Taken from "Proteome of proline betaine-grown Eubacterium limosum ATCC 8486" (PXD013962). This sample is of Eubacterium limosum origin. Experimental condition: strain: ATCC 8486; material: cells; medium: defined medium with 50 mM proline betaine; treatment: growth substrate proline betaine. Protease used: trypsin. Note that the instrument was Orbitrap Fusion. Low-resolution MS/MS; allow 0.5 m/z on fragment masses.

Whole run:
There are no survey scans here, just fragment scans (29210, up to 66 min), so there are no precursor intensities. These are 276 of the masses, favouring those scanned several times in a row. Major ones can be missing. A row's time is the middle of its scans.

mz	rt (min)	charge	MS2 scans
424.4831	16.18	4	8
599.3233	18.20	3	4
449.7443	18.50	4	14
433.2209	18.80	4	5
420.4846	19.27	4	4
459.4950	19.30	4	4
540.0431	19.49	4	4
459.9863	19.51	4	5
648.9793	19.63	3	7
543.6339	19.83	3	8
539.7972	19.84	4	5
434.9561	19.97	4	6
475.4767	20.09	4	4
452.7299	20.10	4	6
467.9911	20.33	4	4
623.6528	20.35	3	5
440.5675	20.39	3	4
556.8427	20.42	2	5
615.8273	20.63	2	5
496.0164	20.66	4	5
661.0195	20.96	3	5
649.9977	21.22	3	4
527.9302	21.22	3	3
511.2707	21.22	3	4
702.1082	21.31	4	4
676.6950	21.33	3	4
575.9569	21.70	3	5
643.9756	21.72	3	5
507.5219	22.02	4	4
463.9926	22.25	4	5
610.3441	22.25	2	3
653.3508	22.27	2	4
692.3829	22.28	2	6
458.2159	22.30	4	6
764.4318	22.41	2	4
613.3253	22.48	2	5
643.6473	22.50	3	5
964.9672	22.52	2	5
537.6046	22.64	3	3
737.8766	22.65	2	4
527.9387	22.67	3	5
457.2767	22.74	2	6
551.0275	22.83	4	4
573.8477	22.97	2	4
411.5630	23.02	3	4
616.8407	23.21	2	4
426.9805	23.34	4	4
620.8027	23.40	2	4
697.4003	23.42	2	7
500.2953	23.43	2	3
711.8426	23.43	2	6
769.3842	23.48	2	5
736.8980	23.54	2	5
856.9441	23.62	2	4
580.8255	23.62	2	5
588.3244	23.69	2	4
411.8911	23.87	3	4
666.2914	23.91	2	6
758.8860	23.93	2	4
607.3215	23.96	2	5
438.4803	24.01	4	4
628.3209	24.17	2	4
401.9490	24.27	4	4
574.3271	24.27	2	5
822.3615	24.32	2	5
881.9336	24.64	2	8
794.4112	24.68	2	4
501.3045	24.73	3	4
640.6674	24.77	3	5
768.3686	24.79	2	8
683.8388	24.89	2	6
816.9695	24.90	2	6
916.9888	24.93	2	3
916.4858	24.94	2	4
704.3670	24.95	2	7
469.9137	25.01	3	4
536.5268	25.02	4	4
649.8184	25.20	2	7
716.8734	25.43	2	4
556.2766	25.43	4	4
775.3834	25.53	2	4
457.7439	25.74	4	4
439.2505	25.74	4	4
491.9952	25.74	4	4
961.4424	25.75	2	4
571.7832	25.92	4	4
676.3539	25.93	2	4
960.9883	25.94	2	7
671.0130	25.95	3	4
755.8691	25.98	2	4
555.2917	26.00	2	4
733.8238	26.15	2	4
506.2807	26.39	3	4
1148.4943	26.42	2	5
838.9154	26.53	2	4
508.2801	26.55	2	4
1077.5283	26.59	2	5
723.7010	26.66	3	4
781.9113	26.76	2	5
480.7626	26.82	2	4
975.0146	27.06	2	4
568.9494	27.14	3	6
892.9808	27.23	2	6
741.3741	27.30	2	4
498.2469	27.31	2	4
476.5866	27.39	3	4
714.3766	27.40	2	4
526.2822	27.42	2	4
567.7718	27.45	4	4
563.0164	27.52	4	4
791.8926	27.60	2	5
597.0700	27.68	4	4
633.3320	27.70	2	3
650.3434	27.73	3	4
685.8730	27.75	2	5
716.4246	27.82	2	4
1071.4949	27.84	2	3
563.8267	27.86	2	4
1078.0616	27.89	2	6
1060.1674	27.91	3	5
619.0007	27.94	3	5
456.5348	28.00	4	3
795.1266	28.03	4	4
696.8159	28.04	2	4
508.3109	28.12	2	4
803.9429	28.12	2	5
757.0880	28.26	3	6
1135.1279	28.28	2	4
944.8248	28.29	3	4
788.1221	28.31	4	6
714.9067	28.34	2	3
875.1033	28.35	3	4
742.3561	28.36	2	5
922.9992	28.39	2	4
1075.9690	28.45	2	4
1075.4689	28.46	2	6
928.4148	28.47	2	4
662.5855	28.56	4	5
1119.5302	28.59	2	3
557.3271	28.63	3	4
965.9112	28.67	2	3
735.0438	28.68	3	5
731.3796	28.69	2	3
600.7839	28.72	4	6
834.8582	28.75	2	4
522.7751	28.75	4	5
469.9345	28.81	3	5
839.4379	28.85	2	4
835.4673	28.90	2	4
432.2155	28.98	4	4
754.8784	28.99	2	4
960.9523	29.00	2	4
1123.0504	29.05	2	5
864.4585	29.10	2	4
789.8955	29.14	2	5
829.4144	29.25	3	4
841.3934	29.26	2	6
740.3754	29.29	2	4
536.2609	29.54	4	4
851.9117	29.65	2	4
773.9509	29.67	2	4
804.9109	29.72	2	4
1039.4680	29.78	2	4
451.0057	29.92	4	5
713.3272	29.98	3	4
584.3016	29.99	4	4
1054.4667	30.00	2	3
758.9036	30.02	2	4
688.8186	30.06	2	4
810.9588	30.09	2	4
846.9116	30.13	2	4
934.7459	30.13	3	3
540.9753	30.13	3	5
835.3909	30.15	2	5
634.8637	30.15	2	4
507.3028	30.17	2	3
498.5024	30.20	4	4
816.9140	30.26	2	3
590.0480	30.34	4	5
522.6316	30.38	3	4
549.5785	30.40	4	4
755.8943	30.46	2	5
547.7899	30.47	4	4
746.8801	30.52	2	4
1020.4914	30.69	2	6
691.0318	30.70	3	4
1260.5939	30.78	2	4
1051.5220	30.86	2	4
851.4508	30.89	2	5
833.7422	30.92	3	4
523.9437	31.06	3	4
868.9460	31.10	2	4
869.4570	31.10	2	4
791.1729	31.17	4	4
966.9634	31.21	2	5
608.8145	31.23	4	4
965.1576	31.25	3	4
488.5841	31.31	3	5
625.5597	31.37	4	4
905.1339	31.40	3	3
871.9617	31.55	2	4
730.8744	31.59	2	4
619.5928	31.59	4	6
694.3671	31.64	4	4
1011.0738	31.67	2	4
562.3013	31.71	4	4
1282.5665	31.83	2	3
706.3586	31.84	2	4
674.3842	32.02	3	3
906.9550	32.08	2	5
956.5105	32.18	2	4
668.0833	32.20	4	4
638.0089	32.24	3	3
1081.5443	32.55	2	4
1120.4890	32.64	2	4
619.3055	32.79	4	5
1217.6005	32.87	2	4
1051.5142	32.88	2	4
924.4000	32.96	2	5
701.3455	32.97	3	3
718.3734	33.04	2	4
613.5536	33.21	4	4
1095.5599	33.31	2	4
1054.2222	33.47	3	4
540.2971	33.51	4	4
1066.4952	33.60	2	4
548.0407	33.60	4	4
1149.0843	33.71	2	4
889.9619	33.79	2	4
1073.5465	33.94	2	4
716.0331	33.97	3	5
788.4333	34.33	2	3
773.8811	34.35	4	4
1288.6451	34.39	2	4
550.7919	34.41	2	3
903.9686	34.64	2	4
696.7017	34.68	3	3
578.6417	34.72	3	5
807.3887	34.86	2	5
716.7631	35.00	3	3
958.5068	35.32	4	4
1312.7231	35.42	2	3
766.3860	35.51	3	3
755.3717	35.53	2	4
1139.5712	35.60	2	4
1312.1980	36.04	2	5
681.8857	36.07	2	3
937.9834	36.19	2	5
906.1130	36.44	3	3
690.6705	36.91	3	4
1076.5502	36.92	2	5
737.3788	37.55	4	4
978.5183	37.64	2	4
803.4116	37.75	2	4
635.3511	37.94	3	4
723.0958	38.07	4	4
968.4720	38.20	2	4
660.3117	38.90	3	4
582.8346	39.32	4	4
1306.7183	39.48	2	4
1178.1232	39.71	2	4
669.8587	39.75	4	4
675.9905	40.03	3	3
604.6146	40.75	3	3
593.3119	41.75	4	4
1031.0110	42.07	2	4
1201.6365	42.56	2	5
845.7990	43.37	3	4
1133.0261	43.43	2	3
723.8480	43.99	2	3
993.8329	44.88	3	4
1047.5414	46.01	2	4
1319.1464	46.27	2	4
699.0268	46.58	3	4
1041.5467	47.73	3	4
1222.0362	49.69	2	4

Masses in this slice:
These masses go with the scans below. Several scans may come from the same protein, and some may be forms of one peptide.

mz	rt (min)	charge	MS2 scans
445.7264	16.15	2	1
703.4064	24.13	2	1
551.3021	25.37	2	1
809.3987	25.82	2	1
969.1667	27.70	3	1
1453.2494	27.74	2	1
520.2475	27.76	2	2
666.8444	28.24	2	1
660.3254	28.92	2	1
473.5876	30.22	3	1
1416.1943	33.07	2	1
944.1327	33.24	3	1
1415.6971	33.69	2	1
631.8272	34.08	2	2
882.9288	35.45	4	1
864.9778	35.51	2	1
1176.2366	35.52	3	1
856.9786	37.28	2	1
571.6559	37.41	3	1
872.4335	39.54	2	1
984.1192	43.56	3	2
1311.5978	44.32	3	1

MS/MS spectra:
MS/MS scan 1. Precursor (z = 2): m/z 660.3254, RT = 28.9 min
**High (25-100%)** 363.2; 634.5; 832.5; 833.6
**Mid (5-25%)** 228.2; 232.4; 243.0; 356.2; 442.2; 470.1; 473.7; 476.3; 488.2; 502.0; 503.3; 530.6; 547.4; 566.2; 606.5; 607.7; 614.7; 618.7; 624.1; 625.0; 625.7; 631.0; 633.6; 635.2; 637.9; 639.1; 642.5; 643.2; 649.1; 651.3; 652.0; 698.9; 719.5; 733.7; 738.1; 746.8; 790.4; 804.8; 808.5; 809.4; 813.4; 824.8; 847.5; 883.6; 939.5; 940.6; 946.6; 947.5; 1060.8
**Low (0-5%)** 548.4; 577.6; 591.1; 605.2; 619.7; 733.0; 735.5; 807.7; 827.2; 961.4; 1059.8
Leading candidate: EMLNPTSAIMGR [99%]
Fragment ions: 232.4 [y2 +GR]; 363.2 [y3 +M]; 476.3 [y4 +I]; 547.4 [y5 +A]; 634.5 [y6 +S]; 735.5 [y7 +T]; 832.5 [y8 +P]; 946.6 [y9 +N]; 473.7 [y9(2+)]; 488.2 [b4]; 243.0 [b2-H2O]; 356.2 [b3-H2O]; 939.5 [b9-H2O]; 651.3 [precursor-H2O(2+)]; 833.6 [y8+i]; 947.5 [y9+i]

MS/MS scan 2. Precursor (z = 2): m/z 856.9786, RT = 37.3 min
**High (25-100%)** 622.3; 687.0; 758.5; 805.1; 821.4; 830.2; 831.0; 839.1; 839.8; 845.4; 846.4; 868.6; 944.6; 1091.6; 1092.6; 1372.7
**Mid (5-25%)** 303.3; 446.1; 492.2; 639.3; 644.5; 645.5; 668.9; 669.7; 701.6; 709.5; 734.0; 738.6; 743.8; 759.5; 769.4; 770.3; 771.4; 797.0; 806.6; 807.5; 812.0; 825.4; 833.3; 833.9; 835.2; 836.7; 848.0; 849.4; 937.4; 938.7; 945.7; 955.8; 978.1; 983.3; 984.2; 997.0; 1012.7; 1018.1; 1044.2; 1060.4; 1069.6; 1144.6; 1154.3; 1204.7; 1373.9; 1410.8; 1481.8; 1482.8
Leading candidate: LNLPAIFVSGGPMLAGR [99%]
Fragment ions: 303.3 [y3 +AGR]; 644.5 [y6 +PML]; 701.6 [y7 +G]; 758.5 [y8 +G]; 845.4 [y9 +S]; 944.6 [y10 +V]; 1091.6 [y11 +F]; 1204.7 [y12 +I]; 1372.7 [y14 +PA]; 687.0 [y14(2+)]; 743.8 [y15(2+) +L]; 622.3 [b6]; 769.4 [b7 +F]; 868.6 [b8 +V]; 955.8 [b9 +S]; 1012.7 [b10 +G]; 1069.6 [b11 +G]; 1410.8 [b14 +PML]; 1481.8 [b15 +A]; 492.2 [b5-NH3]; 938.7 [b9-NH3]; 848.0 [precursor-H2O(2+)]; 645.5 [y6+i]; 759.5 [y8+i]; 846.4 [y9+i]; 945.7 [y10+i]; 1092.6 [y11+i]; 1373.9 [y14+i]; 1482.8 [b15+i]

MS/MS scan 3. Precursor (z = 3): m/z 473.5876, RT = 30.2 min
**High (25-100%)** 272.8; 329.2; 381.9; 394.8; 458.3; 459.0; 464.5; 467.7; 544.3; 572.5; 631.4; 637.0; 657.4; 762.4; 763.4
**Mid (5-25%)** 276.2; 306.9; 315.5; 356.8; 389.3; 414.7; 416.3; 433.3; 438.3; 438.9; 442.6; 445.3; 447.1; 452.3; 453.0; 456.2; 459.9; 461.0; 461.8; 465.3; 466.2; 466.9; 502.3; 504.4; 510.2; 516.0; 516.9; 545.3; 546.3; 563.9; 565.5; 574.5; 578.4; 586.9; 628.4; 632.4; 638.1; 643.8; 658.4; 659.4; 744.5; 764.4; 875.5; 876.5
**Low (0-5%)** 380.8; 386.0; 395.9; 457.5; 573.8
Leading candidate: RAGMQIMELLEK [99%]
Fragment ions: 276.2 [y2 +EK]; 389.3 [y3 +L]; 502.3 [y4 +L]; 631.4 [y5 +E]; 762.4 [y6 +M]; 381.9 [y6(2+)]; 875.5 [y7 +I]; 438.3 [y7(2+)]; 416.3 [b4]; 544.3 [b5 +Q]; 272.8 [b5(2+)]; 657.4 [b6 +I]; 329.2 [b6(2+)]; 394.8 [b7(2+) +M]; 459.0 [b8(2+) +E]; 516.0 [b9(2+) +L]; 572.5 [b10(2+) +L]; 637.0 [b11(2+) +E]; 467.7 [precursor-H2O(3+)]; 545.3 [b5+i]; 632.4 [y5+i]; 658.4 [b6+i]; 763.4 [y6+i]; 876.5 [y7+i]

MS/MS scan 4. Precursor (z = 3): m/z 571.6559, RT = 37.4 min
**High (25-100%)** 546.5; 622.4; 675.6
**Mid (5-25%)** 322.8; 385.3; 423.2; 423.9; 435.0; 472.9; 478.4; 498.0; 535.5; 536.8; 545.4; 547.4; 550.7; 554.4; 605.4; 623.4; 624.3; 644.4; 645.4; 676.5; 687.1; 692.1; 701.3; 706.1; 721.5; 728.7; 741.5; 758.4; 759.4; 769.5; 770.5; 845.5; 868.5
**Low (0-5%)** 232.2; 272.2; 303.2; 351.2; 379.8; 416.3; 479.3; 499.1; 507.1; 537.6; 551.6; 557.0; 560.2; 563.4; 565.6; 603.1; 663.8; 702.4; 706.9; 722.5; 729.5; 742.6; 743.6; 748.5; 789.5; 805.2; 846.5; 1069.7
Same neutral mass as scan 2, in a different charge state and at about the same time. Shared peaks include scan 2's b11, y3, y6, y7, y8, y9, y14(2+) and y15(2+).
Leading candidate: LNLPAIFVSGGPMLAGR [99%]
Fragment ions: 232.2 [y2 +GR]; 303.2 [y3 +A]; 416.3 [y4 +L]; 547.4 [y5 +M]; 644.4 [y6 +P]; 322.8 [y6(2+)]; 701.3 [y7 +G]; 351.2 [y7(2+)]; 758.4 [y8 +G]; 379.8 [y8(2+)]; 845.5 [y9 +S]; 423.2 [y9(2+)]; 472.9 [y10(2+) +V]; 546.5 [y11(2+) +F]; 687.1 [y14(2+) +PAI]; 743.6 [y15(2+) +L]; 622.4 [b6]; 769.5 [b7 +F]; 868.5 [b8 +V]; 435.0 [b8(2+)]; 478.4 [b9(2+) +S]; 1069.7 [b11 +GG]; 535.5 [b11(2+)]; 706.1 [b14(2+) +PML]; 605.4 [b6-NH3]; 498.0 [b10-H2O(2+)]; 623.4 [b6+i]; 645.4 [y6+i]; 702.4 [y7+i]; 759.4 [y8+i]; 846.5 [y9+i]

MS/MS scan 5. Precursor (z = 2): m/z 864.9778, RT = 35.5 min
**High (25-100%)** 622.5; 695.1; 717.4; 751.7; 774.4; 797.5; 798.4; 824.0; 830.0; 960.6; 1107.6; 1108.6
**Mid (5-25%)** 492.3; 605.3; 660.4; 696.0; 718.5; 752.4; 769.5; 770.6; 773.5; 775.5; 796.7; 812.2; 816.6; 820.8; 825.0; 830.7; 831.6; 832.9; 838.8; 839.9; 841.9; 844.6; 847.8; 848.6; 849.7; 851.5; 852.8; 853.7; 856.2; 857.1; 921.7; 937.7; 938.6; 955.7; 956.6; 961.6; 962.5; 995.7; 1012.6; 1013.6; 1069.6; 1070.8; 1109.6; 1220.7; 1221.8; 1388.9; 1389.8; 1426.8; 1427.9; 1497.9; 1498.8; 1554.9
Against scan 4, the neutral mass is about 16.00 Da heavier. Shared peaks include scan 4's b6, b7 and b11. Moved by the same mass, divided by the ion's charge: scan 4's y6 to 660.4, y7 to 717.4, y8 to 774.4, y14(2+) to 695.1, y15(2+) to 751.7.
Leading candidate: LNLPAIFVSGGPM[+15.9949]LAGR [99%]
Fragment ions: 660.4 [y6]; 717.4 [y7 +G]; 774.4 [y8 +G]; 960.6 [y10 +VS]; 1107.6 [y11 +F]; 1220.7 [y12 +I]; 1388.9 [y14 +PA]; 695.1 [y14(2+)]; 751.7 [y15(2+) +L]; 622.5 [b6]; 769.5 [b7 +F]; 955.7 [b9 +VS]; 1012.6 [b10 +G]; 1069.6 [b11 +G]; 1426.8 [b14 +PM[+15.9949]L]; 1497.9 [b15 +A]; 1554.9 [b16 +G]; 492.3 [b5-NH3]; 851.5 [b8-NH3]; 937.7 [b9-H2O]; 938.6 [b9-NH3]; 856.2 [precursor-H2O(2+)]; 718.5 [y7+i]; 770.6 [b7+i]; 775.5 [y8+i]; 956.6 [b9+i]; 961.6 [y10+i]; 1013.6 [b10+i]; 1070.8 [b11+i]; 1108.6 [y11+i]; 1221.8 [y12+i]; 1389.8 [y14+i]; 1498.8 [b15+i]

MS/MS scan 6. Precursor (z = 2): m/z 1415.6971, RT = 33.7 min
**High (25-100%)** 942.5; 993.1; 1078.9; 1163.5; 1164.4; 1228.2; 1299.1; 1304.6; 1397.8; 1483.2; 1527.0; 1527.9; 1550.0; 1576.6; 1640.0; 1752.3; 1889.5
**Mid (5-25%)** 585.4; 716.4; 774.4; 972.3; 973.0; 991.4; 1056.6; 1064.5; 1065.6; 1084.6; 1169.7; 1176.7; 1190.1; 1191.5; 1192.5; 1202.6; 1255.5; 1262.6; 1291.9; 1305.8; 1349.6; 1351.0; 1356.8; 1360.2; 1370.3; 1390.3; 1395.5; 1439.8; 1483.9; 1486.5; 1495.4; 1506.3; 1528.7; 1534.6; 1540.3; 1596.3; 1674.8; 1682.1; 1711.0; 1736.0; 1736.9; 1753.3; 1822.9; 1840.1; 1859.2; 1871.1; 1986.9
Leading candidate: VFESEEAAQEAINNDQINAGDVVVIR [90%]
Fragment ions: 585.4 [y5]; 942.5 [y9]; 1299.1 [y12 +DQI]; 1527.0 [y14 +NN]; 1640.0 [y15 +I]; 1711.0 [y16 +A]; 1840.1 [y17 +E]; 1228.2 [y23(2+)]; 991.4 [b9]; 1191.5 [b11 +EA]; 1304.6 [b12 +I]; 1822.9 [y17-NH3]; 774.4 [b7-H2O]; 1163.5 [a11]; 1192.5 [b11+i]; 1305.8 [b12+i]; 1527.9 [y14+i]

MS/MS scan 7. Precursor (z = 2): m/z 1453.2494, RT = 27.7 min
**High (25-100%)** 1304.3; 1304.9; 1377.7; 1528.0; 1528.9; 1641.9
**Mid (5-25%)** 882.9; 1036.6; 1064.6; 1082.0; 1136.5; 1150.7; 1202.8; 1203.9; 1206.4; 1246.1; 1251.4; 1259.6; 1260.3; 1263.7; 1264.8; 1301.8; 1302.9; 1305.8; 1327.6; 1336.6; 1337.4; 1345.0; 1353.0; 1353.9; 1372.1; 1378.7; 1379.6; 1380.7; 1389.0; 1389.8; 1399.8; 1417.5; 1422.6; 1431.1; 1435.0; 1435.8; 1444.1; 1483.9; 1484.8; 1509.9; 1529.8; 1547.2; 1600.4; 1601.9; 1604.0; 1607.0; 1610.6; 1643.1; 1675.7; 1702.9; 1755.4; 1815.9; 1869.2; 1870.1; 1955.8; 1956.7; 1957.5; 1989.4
Leading candidate: TVGENIEGVHNLNPEVIRPVENPYSK as its M+1 isotope [99%]
Fragment ions: 1202.8 [y10]; 1301.8 [y11 +V]; 1431.1 [y12 +E]; 1528.0 [y13 +P]; 1641.9 [y14 +N]; 1869.2 [y16 +NL]; 1082.0 [y19(2+) +GVH]; 1353.0 [y24(2+)]; 1036.6 [b10]; 1150.7 [b11 +N]; 1263.7 [b12 +L]; 1377.7 [b13 +N]; 1604.0 [b15 +PE]; 1702.9 [b16 +V]; 1815.9 [b17 +I]; 1206.4 [b22(2+)]; 1336.6 [b24(2+) +PY]; 1509.9 [y13-H2O]; 1444.1 [precursor-H2O(2+)]; 1203.9 [y10+i]; 1264.8 [b12+i]; 1302.9 [y11+i]; 1378.7 [b13+i]; 1528.9 [y13+i]; 1643.1 [y14+i]; 1870.1 [y16+i]

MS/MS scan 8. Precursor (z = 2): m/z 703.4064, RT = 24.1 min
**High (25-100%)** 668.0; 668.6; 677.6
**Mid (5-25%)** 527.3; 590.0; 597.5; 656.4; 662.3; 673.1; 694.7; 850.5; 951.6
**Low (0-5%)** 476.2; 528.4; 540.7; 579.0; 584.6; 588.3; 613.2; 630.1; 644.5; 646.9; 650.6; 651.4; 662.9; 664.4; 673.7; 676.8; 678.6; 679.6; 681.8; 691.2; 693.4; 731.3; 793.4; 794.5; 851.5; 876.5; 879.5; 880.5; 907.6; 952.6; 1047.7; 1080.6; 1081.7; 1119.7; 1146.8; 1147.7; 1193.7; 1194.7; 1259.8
Leading candidate: LVLETGEHPAVLK [90%]
Fragment ions: 527.3 [y5]; 664.4 [y6 +H]; 850.5 [y8 +GE]; 951.6 [y9 +T]; 1080.6 [y10 +E]; 1193.7 [y11 +L]; 597.5 [y11(2+)]; 879.5 [b8]; 1146.8 [b11 +PAV]; 880.5 [b8+i]; 952.6 [y9+i]; 1081.7 [y10+i]; 1147.7 [b11+i]; 1194.7 [y11+i]

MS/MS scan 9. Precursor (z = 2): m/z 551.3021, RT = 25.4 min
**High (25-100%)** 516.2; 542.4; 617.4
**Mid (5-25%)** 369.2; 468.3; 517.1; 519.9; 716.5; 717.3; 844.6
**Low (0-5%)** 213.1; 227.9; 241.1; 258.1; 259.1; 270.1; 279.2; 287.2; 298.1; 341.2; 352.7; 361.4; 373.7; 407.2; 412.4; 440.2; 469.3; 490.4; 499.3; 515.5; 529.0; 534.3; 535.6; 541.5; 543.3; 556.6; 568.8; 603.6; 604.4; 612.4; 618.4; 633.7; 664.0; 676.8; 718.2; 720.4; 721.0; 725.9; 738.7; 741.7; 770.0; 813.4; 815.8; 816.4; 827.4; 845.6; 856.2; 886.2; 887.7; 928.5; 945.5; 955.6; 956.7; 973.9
Leading candidate: QSAVVPEMLK [99%]
Fragment ions: 617.4 [y5]; 716.5 [y6 +V]; 287.2 [b3 +QSA]; 369.2 [b4-NH3]; 468.3 [b5-NH3]; 542.4 [precursor-H2O(2+)]; 469.3 [b5-NH3+i]; 618.4 [y5+i]

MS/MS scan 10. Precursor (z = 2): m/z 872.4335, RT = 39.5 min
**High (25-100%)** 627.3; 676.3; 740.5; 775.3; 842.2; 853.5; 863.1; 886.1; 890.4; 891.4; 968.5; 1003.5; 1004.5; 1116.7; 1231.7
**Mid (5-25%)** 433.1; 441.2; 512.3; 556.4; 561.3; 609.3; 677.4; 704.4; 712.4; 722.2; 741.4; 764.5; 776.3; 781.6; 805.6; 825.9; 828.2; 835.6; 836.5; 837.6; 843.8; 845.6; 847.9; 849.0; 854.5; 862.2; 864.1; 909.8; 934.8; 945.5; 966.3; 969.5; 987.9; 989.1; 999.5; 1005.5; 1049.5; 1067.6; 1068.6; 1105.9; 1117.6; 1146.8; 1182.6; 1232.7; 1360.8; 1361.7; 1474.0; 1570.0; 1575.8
Leading candidate: no peptide assigned

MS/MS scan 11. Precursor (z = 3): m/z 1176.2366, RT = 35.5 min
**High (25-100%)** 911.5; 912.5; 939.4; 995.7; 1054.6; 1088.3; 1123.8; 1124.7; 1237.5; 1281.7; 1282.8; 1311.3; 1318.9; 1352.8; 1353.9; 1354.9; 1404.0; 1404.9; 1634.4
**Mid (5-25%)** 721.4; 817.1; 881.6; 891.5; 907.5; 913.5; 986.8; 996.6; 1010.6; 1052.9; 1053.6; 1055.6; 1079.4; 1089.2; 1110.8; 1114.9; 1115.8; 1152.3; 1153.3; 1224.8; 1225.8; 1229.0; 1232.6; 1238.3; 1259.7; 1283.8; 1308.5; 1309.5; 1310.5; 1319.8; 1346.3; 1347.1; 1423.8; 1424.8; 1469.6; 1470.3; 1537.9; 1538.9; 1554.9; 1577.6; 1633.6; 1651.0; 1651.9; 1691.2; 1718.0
Leading candidate: TPNLC[+57.0215]HLAPAGHTYVEDLNAAGGIYAVMSEINK [99%]
Fragment ions: 721.4 [y6]; 891.5 [y8 +AV]; 1054.6 [y9 +Y]; 1224.8 [y11 +GI]; 1281.7 [y12 +G]; 1352.8 [y13 +A]; 1423.8 [y14 +A]; 1537.9 [y15 +N]; 1651.0 [y16 +L]; 1346.3 [y26(2+)]; 907.5 [b8]; 881.6 [b16(2+)]; 995.7 [b18(2+) +DL]; 1052.9 [b19(2+) +N]; 1088.3 [b20(2+) +A]; 1123.8 [b21(2+) +A]; 1152.3 [b22(2+) +G]; 1237.5 [b24(2+) +GI]; 1318.9 [b25(2+) +Y]; 1404.0 [b27(2+) +AV]; 1469.6 [b28(2+) +M]; 1577.6 [b30(2+) +SE]; 1691.2 [b32(2+) +IN]; 817.1 [b15(2+) or y16-H2O(2+)]; 1079.4 [y20(2+) or b20-H2O(2+)]; 1055.6 [y9+i]; 1225.8 [y11+i]; 1282.8 [y12+i]; 1353.9 [y13+i]; 1538.9 [y15+i]; 1651.9 [y16+i]

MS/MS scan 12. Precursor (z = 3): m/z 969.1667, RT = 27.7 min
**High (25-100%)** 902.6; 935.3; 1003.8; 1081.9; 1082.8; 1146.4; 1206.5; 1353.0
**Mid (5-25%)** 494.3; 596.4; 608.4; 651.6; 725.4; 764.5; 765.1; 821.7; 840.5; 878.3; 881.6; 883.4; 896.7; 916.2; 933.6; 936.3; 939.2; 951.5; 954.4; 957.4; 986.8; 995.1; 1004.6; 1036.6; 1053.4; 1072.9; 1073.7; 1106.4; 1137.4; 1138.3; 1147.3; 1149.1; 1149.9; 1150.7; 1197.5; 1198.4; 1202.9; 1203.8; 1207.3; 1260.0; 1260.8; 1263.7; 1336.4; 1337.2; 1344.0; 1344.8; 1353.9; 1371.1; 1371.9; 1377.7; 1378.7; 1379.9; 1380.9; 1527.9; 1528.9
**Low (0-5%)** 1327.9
Leading candidate: TVGENIEGVHNLNPEVIRPVENPYSK as its M+1 isotope [90%]
Fragment ions: 494.3 [y4]; 608.4 [y5 +N]; 933.6 [y8 +PVE]; 651.6 [y11(2+) +VIR]; 1527.9 [y13 +PE]; 821.7 [y14(2+) +N]; 878.3 [y15(2+) +L]; 1003.8 [y17(2+) +HN]; 1053.4 [y18(2+) +V]; 1081.9 [y19(2+) +G]; 1146.4 [y20(2+) +E]; 1260.0 [y22(2+) +NI]; 883.4 [y23(3+) +E]; 1353.0 [y24(2+) +G]; 902.6 [y24(3+)]; 1036.6 [b10]; 1263.7 [b12 +NL]; 1377.7 [b13 +N]; 986.8 [b18(2+)]; 1149.1 [b21(2+) +PVE]; 1206.5 [b22(2+) +N]; 1336.4 [b24(2+) +PY]; 1379.9 [b25(2+) +S]; 596.4 [b6-H2O]; 725.4 [b7-H2O]; 881.6 [b9-H2O]; 764.5 [y13(2+) or y20(3+)]; 935.3 [y16(2+) or y25(3+)]; 1202.9 [y21(2+) or y10]; 1378.7 [b13+i]; 1528.9 [y13+i]

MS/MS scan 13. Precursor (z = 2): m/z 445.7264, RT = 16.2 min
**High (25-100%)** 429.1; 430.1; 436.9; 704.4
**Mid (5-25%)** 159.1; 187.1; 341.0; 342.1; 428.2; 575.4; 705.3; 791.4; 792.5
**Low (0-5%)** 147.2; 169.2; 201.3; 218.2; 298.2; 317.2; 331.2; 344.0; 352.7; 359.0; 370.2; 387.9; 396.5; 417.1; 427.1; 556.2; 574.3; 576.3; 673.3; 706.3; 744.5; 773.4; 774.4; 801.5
Leading candidate: VSEEEVAK [99%]
Fragment ions: 218.2 [y2 +AK]; 317.2 [y3 +V]; 575.4 [y5 +EE]; 704.4 [y6 +E]; 352.7 [y6(2+)]; 791.4 [y7 +S]; 396.5 [y7(2+)]; 187.1 [b2 +VS]; 673.3 [b6]; 428.2 [y4-H2O]; 773.4 [y7-H2O]; 298.2 [b3-H2O]; 427.1 [b4-H2O]; 159.1 [a2]; 436.9 [precursor-H2O(2+)]; 576.3 [y5+i]; 705.3 [y6+i]; 792.5 [y7+i]

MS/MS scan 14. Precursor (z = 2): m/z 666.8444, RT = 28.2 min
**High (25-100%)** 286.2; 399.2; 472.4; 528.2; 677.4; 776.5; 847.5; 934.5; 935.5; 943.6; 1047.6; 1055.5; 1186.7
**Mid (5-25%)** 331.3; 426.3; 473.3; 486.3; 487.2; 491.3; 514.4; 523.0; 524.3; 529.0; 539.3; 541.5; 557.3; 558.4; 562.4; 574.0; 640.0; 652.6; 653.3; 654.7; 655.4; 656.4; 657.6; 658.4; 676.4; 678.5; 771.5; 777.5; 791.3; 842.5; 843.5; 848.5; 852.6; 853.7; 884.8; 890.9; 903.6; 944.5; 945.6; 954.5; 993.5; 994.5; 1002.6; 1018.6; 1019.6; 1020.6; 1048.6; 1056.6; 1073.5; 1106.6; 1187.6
Leading candidate: DAVISAVDAC[+57.0215]ALK [99%]
Fragment ions: 331.3 [y3 +ALK]; 491.3 [y4 +C[+57.0215]]; 562.4 [y5 +A]; 677.4 [y6 +D]; 776.5 [y7 +V]; 847.5 [y8 +A]; 934.5 [y9 +S]; 1047.6 [y10 +I]; 524.3 [y10(2+)]; 574.0 [y11(2+) +V]; 286.2 [b3 +DAV]; 399.2 [b4 +I]; 486.3 [b5 +S]; 557.3 [b6 +A]; 656.4 [b7 +V]; 771.5 [b8 +D]; 842.5 [b9 +A]; 1002.6 [b10 +C[+57.0215]]; 1073.5 [b11 +A]; 1186.7 [b12 +L]; 539.3 [b6-H2O]; 1055.5 [b11-H2O]; 558.4 [b6+i]; 678.5 [y6+i]; 777.5 [y7+i]; 843.5 [b9+i]; 848.5 [y8+i]; 935.5 [y9+i]; 1048.6 [y10+i]; 1056.6 [b11-H2O+i]; 1187.6 [b12+i]

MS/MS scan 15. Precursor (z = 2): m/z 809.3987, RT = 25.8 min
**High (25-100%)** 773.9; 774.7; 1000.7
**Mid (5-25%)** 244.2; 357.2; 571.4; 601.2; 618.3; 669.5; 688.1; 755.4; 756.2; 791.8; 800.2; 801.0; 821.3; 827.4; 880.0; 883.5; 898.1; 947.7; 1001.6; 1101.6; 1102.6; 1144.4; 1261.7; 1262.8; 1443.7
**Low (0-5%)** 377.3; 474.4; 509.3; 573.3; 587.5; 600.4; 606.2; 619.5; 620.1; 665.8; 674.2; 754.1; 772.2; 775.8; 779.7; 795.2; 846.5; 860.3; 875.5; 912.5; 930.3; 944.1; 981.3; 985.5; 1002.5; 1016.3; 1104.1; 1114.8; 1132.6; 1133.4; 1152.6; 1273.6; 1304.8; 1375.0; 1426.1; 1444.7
Leading candidate: DQIC[+57.0215]TPGGTTIEAVR [99%]
Fragment ions: 474.4 [y4]; 587.5 [y5 +I]; 846.5 [y8 +GTT]; 1000.7 [y10 +PG]; 1101.6 [y11 +T]; 1261.7 [y12 +C[+57.0215]]; 688.1 [y13(2+) +I]; 244.2 [b2 +DQ]; 357.2 [b3 +I]; 618.3 [b5 +C[+57.0215]T]; 772.2 [b7 +PG]; 930.3 [b9 +GT]; 1273.6 [b12 +TIE]; 1443.7 [b14 +AV]; 600.4 [b5-H2O]; 601.2 [b5-NH3]; 755.4 [b7-NH3]; 912.5 [b9-H2O]; 800.2 [precursor-H2O(2+)]; 619.5 [b5+i]; 756.2 [b7-NH3+i]; 1001.6 [y10+i]; 1102.6 [y11+i]; 1262.8 [y12+i]; 1444.7 [b14+i]

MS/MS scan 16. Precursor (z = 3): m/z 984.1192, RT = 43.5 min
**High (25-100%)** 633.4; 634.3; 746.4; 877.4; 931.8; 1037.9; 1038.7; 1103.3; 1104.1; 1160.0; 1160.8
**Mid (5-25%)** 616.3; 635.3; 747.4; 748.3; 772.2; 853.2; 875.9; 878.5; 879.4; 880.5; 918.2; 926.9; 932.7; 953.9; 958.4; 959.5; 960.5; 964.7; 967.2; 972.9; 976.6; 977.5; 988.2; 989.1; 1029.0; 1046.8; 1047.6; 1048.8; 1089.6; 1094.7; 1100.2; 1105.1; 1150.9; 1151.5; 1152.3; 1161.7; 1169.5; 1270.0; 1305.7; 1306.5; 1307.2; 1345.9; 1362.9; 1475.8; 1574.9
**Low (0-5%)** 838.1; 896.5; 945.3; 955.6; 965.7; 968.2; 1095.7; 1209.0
Leading candidate: DLIADSTEAMAMAHAFDALVMIPNC[+57.0215]DK [90%]
Fragment ions: 633.4 [y5]; 746.4 [y6 +I]; 877.4 [y7 +M]; 976.6 [y8 +V]; 1089.6 [y9 +L]; 1160.8 [y10 +A]; 1047.6 [b10]; 931.8 [b18(2+)]; 988.2 [b19(2+) +L]; 1037.9 [b20(2+) +V]; 1103.3 [b21(2+) +M]; 1160.0 [b22(2+) +I]; 1475.8 [y13-H2O]; 634.3 [y5+i]; 878.5 [y7+i]; 977.5 [y8+i]; 1161.7 [y10+i]

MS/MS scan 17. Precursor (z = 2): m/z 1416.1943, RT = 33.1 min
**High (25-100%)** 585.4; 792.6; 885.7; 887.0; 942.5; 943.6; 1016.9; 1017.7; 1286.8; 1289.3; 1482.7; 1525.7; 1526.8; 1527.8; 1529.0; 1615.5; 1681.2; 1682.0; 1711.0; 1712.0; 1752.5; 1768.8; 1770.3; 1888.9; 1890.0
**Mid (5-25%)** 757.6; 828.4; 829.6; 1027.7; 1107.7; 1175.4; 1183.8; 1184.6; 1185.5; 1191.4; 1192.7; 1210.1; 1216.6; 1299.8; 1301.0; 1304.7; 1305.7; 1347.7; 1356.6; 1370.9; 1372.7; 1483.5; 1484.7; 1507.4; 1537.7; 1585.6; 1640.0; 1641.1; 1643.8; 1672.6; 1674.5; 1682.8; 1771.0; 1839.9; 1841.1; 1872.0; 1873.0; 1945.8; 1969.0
Leading candidate: VFESEEAAQEAINNDEINAGDVVVIR [98%]
Fragment ions: 585.4 [y5]; 757.6 [y7 +GD]; 828.4 [y8 +A]; 942.5 [y9 +N]; 1299.8 [y12 +DEI]; 1527.8 [y14 +NN]; 1969.0 [y18]; 792.6 [b7]; 1191.4 [b11]; 1304.7 [b12 +I]; 1890.0 [b17]; 1286.8 [b12-H2O]; 1872.0 [b17-H2O]; 943.6 [y9+i]; 1529.0 [y14+i]; 1873.0 [b17-H2O+i]

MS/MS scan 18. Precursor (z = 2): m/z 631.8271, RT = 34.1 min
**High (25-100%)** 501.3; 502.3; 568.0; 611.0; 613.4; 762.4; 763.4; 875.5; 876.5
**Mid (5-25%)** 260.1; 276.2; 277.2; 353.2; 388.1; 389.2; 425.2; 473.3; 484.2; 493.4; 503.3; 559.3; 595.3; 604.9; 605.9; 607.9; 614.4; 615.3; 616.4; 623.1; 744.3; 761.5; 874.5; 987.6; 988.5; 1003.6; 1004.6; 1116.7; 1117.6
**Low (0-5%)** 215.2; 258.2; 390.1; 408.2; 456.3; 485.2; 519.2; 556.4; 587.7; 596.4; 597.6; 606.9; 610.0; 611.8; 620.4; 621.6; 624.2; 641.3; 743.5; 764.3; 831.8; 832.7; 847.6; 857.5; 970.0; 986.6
Relative to scan 3, the neutral mass is about 156.10 Da lighter. Shared peaks include that scan's y2, y3, y4, y6 and y7. Shifted by that mass: that scan's b4 to 260.1 (b3 here), b5 to 388.1 (b4 here), b6 to 501.3 (b5 here).
Leading candidate: AGMQIMELLEK [99%]
Fragment ions: 276.2 [y2 +EK]; 389.2 [y3 +L]; 502.3 [y4 +L]; 762.4 [y6 +ME]; 875.5 [y7 +I]; 1003.6 [y8 +Q]; 568.0 [y9(2+) +M]; 260.1 [b3 +AGM]; 388.1 [b4 +Q]; 501.3 [b5 +I]; 761.5 [b7 +ME]; 874.5 [b8 +L]; 987.6 [b9 +L]; 258.2 [y2-H2O]; 986.6 [y8-NH3]; 493.4 [y8-H2O(2+)]; 484.2 [b5-NH3]; 743.5 [b7-H2O]; 623.1 [precursor-H2O(2+)]; 390.1 [y3+i]; 503.3 [y4+i]; 763.4 [y6+i]; 876.5 [y7+i]; 988.5 [b9+i]; 1004.6 [y8+i]

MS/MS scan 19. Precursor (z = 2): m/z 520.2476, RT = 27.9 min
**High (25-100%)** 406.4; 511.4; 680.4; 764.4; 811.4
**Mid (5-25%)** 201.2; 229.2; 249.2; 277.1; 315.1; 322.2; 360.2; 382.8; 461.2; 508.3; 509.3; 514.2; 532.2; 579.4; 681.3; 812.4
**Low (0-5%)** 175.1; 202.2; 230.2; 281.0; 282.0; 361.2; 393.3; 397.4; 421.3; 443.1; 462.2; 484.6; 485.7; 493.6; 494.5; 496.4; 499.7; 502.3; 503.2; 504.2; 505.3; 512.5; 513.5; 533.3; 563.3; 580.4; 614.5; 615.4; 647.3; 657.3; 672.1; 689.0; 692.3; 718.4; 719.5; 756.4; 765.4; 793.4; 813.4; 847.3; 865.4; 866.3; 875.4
Leading candidate: DIMTADAFR [99%]
Fragment ions: 322.2 [y2 +FR]; 393.3 [y3 +A]; 508.3 [y4 +D]; 579.4 [y5 +A]; 680.4 [y6 +T]; 811.4 [y7 +M]; 406.4 [y7(2+)]; 229.2 [b2 +DI]; 360.2 [b3 +M]; 461.2 [b4 +T]; 532.2 [b5 +A]; 647.3 [b6 +D]; 718.4 [b7 +A]; 865.4 [b8 +F]; 443.1 [b4-H2O]; 514.2 [b5-H2O]; 201.2 [a2]; 511.4 [precursor-H2O(2+)]; 361.2 [b3+i]; 462.2 [b4+i]; 509.3 [y4+i]; 533.3 [b5+i]; 580.4 [y5+i]; 681.3 [y6+i]; 719.5 [b7+i]; 812.4 [y7+i]; 866.3 [b8+i]

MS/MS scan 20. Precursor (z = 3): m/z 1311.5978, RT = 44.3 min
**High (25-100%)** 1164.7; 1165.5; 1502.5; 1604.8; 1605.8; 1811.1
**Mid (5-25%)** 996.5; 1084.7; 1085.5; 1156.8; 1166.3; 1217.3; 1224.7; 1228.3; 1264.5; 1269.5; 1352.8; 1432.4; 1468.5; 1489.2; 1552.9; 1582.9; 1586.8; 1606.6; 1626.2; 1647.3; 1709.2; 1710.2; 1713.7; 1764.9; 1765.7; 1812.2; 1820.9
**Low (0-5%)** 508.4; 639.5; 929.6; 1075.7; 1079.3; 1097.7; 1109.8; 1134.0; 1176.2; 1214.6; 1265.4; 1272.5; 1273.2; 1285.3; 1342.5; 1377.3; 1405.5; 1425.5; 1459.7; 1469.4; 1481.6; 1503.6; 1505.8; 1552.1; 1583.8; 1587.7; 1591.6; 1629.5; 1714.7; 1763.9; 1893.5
Leading candidate: TQPSTPAFVGESDSTVC[+57.0215]PDELMTEQDIEEVMTIFK as its M+1 isotope [90%]
Fragment ions: 508.4 [y4]; 639.5 [y5 +M]; 996.5 [y8 +EEV]; 1224.7 [y10 +DI]; 1352.8 [y11 +Q]; 1481.6 [y12 +E]; 1582.9 [y13 +T]; 1084.7 [y18(2+)]; 1164.7 [y19(2+) +C[+57.0215]]; 1502.5 [y26(2+)]; 929.6 [b9]; 1505.8 [b15]; 1604.8 [b16 +V]; 1764.9 [b17 +C[+57.0215]]; 1647.3 [b30(2+)]; 1893.5 [b34(2+)]; 1097.7 [b11-H2O]; 1586.8 [b16-H2O]; 1459.7 [b27-H2O(2+)]; 1811.1 [b33-H2O(2+)]; 1583.8 [y13+i]; 1605.8 [b16+i]; 1765.7 [b17+i]

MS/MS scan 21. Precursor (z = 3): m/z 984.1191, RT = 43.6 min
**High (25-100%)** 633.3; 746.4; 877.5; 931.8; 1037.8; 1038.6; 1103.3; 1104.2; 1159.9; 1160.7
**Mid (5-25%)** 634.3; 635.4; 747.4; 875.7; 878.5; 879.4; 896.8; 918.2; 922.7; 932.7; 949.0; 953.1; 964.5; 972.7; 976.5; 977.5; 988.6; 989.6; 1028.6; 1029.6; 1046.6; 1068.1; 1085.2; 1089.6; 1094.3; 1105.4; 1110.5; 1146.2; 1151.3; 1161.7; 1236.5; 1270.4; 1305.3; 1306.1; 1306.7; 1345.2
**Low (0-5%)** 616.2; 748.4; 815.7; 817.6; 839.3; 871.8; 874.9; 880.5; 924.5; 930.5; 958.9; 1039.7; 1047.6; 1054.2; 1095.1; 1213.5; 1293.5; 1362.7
Same precursor as scan 16 and at about the same time. Recurring here: scan 16's b20(2+), b21(2+), b22(2+), y5, y6, y7, y8 and y9.
Leading candidate: DLIADSTEAMAMAHAFDALVMIPNC[+57.0215]DK [90%]
Fragment ions: 633.3 [y5]; 746.4 [y6 +I]; 877.5 [y7 +M]; 976.5 [y8 +V]; 1089.6 [y9 +L]; 1305.3 [y24(2+)]; 931.8 [b18(2+)]; 1037.8 [b20(2+) +LV]; 1103.3 [b21(2+) +M]; 1159.9 [b22(2+) +I]; 1345.2 [b25(2+) +PNC[+57.0215]]; 922.7 [b18-H2O(2+)]; 1094.3 [b21-H2O(2+)]; 634.3 [y5+i]; 878.5 [y7+i]; 977.5 [y8+i]

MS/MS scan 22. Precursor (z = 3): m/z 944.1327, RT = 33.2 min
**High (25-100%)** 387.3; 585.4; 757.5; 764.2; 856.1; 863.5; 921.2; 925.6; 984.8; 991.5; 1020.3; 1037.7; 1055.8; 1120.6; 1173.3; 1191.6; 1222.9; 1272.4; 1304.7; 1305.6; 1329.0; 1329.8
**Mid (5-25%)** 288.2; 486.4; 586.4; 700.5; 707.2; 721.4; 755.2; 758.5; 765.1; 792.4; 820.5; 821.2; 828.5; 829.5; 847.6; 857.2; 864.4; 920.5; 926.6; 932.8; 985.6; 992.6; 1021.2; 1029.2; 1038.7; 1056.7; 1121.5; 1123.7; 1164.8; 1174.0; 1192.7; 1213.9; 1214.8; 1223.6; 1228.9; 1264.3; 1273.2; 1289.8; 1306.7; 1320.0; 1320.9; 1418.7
The same neutral mass as scan 6, at another charge and at about the same time. The peaks in common include that scan's b9, b11, b12 and y5.
Leading candidate: VFESEEAAQEAINNDQINAGDVVVIR [99%]
Fragment ions: 288.2 [y2 +IR]; 387.3 [y3 +V]; 486.4 [y4 +V]; 585.4 [y5 +V]; 700.5 [y6 +D]; 757.5 [y7 +G]; 828.5 [y8 +A]; 707.2 [y13(2+)]; 764.2 [y14(2+) +N]; 820.5 [y15(2+) +I]; 856.1 [y16(2+) +A]; 920.5 [y17(2+) +E]; 984.8 [y18(2+) +Q]; 1020.3 [y19(2+) +A]; 721.4 [b6]; 792.4 [b7 +A]; 863.5 [b8 +A]; 991.5 [b9 +Q]; 1120.6 [b10 +E]; 1191.6 [b11 +A]; 1304.7 [b12 +I]; 1418.7 [b13 +N]; 1037.7 [b19(2+)]; 1123.7 [b21(2+) +GD]; 1173.3 [b22(2+) +V]; 1222.9 [b23(2+) +V]; 1272.4 [b24(2+) +V]; 1329.0 [b25(2+) +I]; 925.6 [y9-NH3]; 1055.8 [y20(2+) or y10]; 586.4 [y5+i]; 758.5 [y7+i]; 829.5 [y8+i]; 864.4 [b8+i]; 926.6 [y9-NH3+i]; 992.6 [b9+i]; 1121.5 [b10+i]; 1192.7 [b11+i]; 1305.6 [b12+i]

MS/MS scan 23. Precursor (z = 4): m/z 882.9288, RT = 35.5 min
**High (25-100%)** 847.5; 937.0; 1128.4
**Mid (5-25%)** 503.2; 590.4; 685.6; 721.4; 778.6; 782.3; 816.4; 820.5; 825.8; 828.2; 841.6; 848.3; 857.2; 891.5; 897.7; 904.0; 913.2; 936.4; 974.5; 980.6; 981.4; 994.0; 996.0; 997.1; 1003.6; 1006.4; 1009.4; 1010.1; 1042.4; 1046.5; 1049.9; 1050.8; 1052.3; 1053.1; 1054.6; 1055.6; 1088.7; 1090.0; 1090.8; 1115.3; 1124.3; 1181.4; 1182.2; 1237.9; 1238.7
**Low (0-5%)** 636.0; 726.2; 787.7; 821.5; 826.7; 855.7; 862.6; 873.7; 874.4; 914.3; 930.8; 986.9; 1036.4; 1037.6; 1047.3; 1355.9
Leading candidate: TPN[+0.9840]LC[+57.0215]HLAPAGHTYVEDLNAAGGIYAVMSEINK as its M+1 isotope [80%]; or TPNLC[+57.0215]HLAPAGHTYVEDLN[+0.9840]AAGGIYAVMSEINK as its M+1 isotope [10%]
Fragment ions for the first candidate: 590.4 [y5]; 721.4 [y6 +M]; 820.5 [y7 +V]; 891.5 [y8 +A]; 1054.6 [y9 +Y]; 636.0 [b12(2+)]; 996.0 [b18(2+)]; 1088.7 [b20(2+) +NA]; 1124.3 [b21(2+) +A]; 1181.4 [b23(2+) +GG]; 1237.9 [b24(2+) +I]; 1009.4 [b29(3+)]; 1090.0 [b31(3+) +EI]; 1036.4 [y9-H2O]; 1037.6 [y9-NH3]; 503.2 [y4 or b9(2+)]; 825.8 [y16(2+) or b24(3+)]; 821.5 [y7+i]; 1055.6 [y9+i]

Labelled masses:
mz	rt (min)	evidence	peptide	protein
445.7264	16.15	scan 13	VSEEEVAK	ilvD
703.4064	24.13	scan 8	LVLETGEHPAVLK	proC
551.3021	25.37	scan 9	QSAVVPEMLK	ilvD
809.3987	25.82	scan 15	DQIC[+57.0215]TPGGTTIEAVR	proC
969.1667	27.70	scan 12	TVGENIEGVHNLNPEVIRPVENPYSK as its M+1 isotope	ilvD
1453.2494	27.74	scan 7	TVGENIEGVHNLNPEVIRPVENPYSK as its M+1 isotope	ilvD
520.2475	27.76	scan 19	DIMTADAFR	ilvD
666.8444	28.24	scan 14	DAVISAVDAC[+57.0215]ALK	proC
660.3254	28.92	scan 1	EMLNPTSAIMGR	ilvD
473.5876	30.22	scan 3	RAGMQIMELLEK	ilvD
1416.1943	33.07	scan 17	VFESEEAAQEAINNDEINAGDVVVIR	ilvD (or a close relative)
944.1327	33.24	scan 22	VFESEEAAQEAINNDQINAGDVVVIR	ilvD
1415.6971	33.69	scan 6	VFESEEAAQEAINNDQINAGDVVVIR	ilvD
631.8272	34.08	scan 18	AGMQIMELLEK	ilvD
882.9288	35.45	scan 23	TPN[+0.9840]LC[+57.0215]HLAPAGHTYVEDLNAAGGIYAVMSEINK as its M+1 isotope (uncertain)	ilvD
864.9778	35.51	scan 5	LNLPAIFVSGGPM[+15.9949]LAGR	ilvD
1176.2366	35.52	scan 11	TPNLC[+57.0215]HLAPAGHTYVEDLNAAGGIYAVMSEINK	ilvD
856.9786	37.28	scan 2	LNLPAIFVSGGPMLAGR	ilvD
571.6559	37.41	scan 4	LNLPAIFVSGGPMLAGR	ilvD
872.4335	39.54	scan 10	unknown	-
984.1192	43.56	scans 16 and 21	DLIADSTEAMAMAHAFDALVMIPNC[+57.0215]DK	ilvD
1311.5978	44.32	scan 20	TQPSTPAFVGESDSTVC[+57.0215]PDELMTEQDIEEVMTIFK as its M+1 isotope	proC

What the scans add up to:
- Scans 1, 2, 3, 4, 5, 6, 7, 9, 11, 12, 13, 16, 17, 18, 19, 21, 22 and 23: 12 peptides of Dihydroxy-acid dehydratase (ilvD, A0AAC9QY69). These scans cover residues 95-121, 133-149, 230-241, 247-255, 297-329, 344-369, 389-398, 405-430, 442-453 and 511-518 of its 552 residues. 1 of the peptides could also come from a close relative.
- Scans 8, 14, 15 and 20: 4 peptides of Pyrroline-5-carboxylate reductase (proC, A0AAC9QVC7). These scans cover residues 118-152, 214-241 and 250-262 of its 269 residues.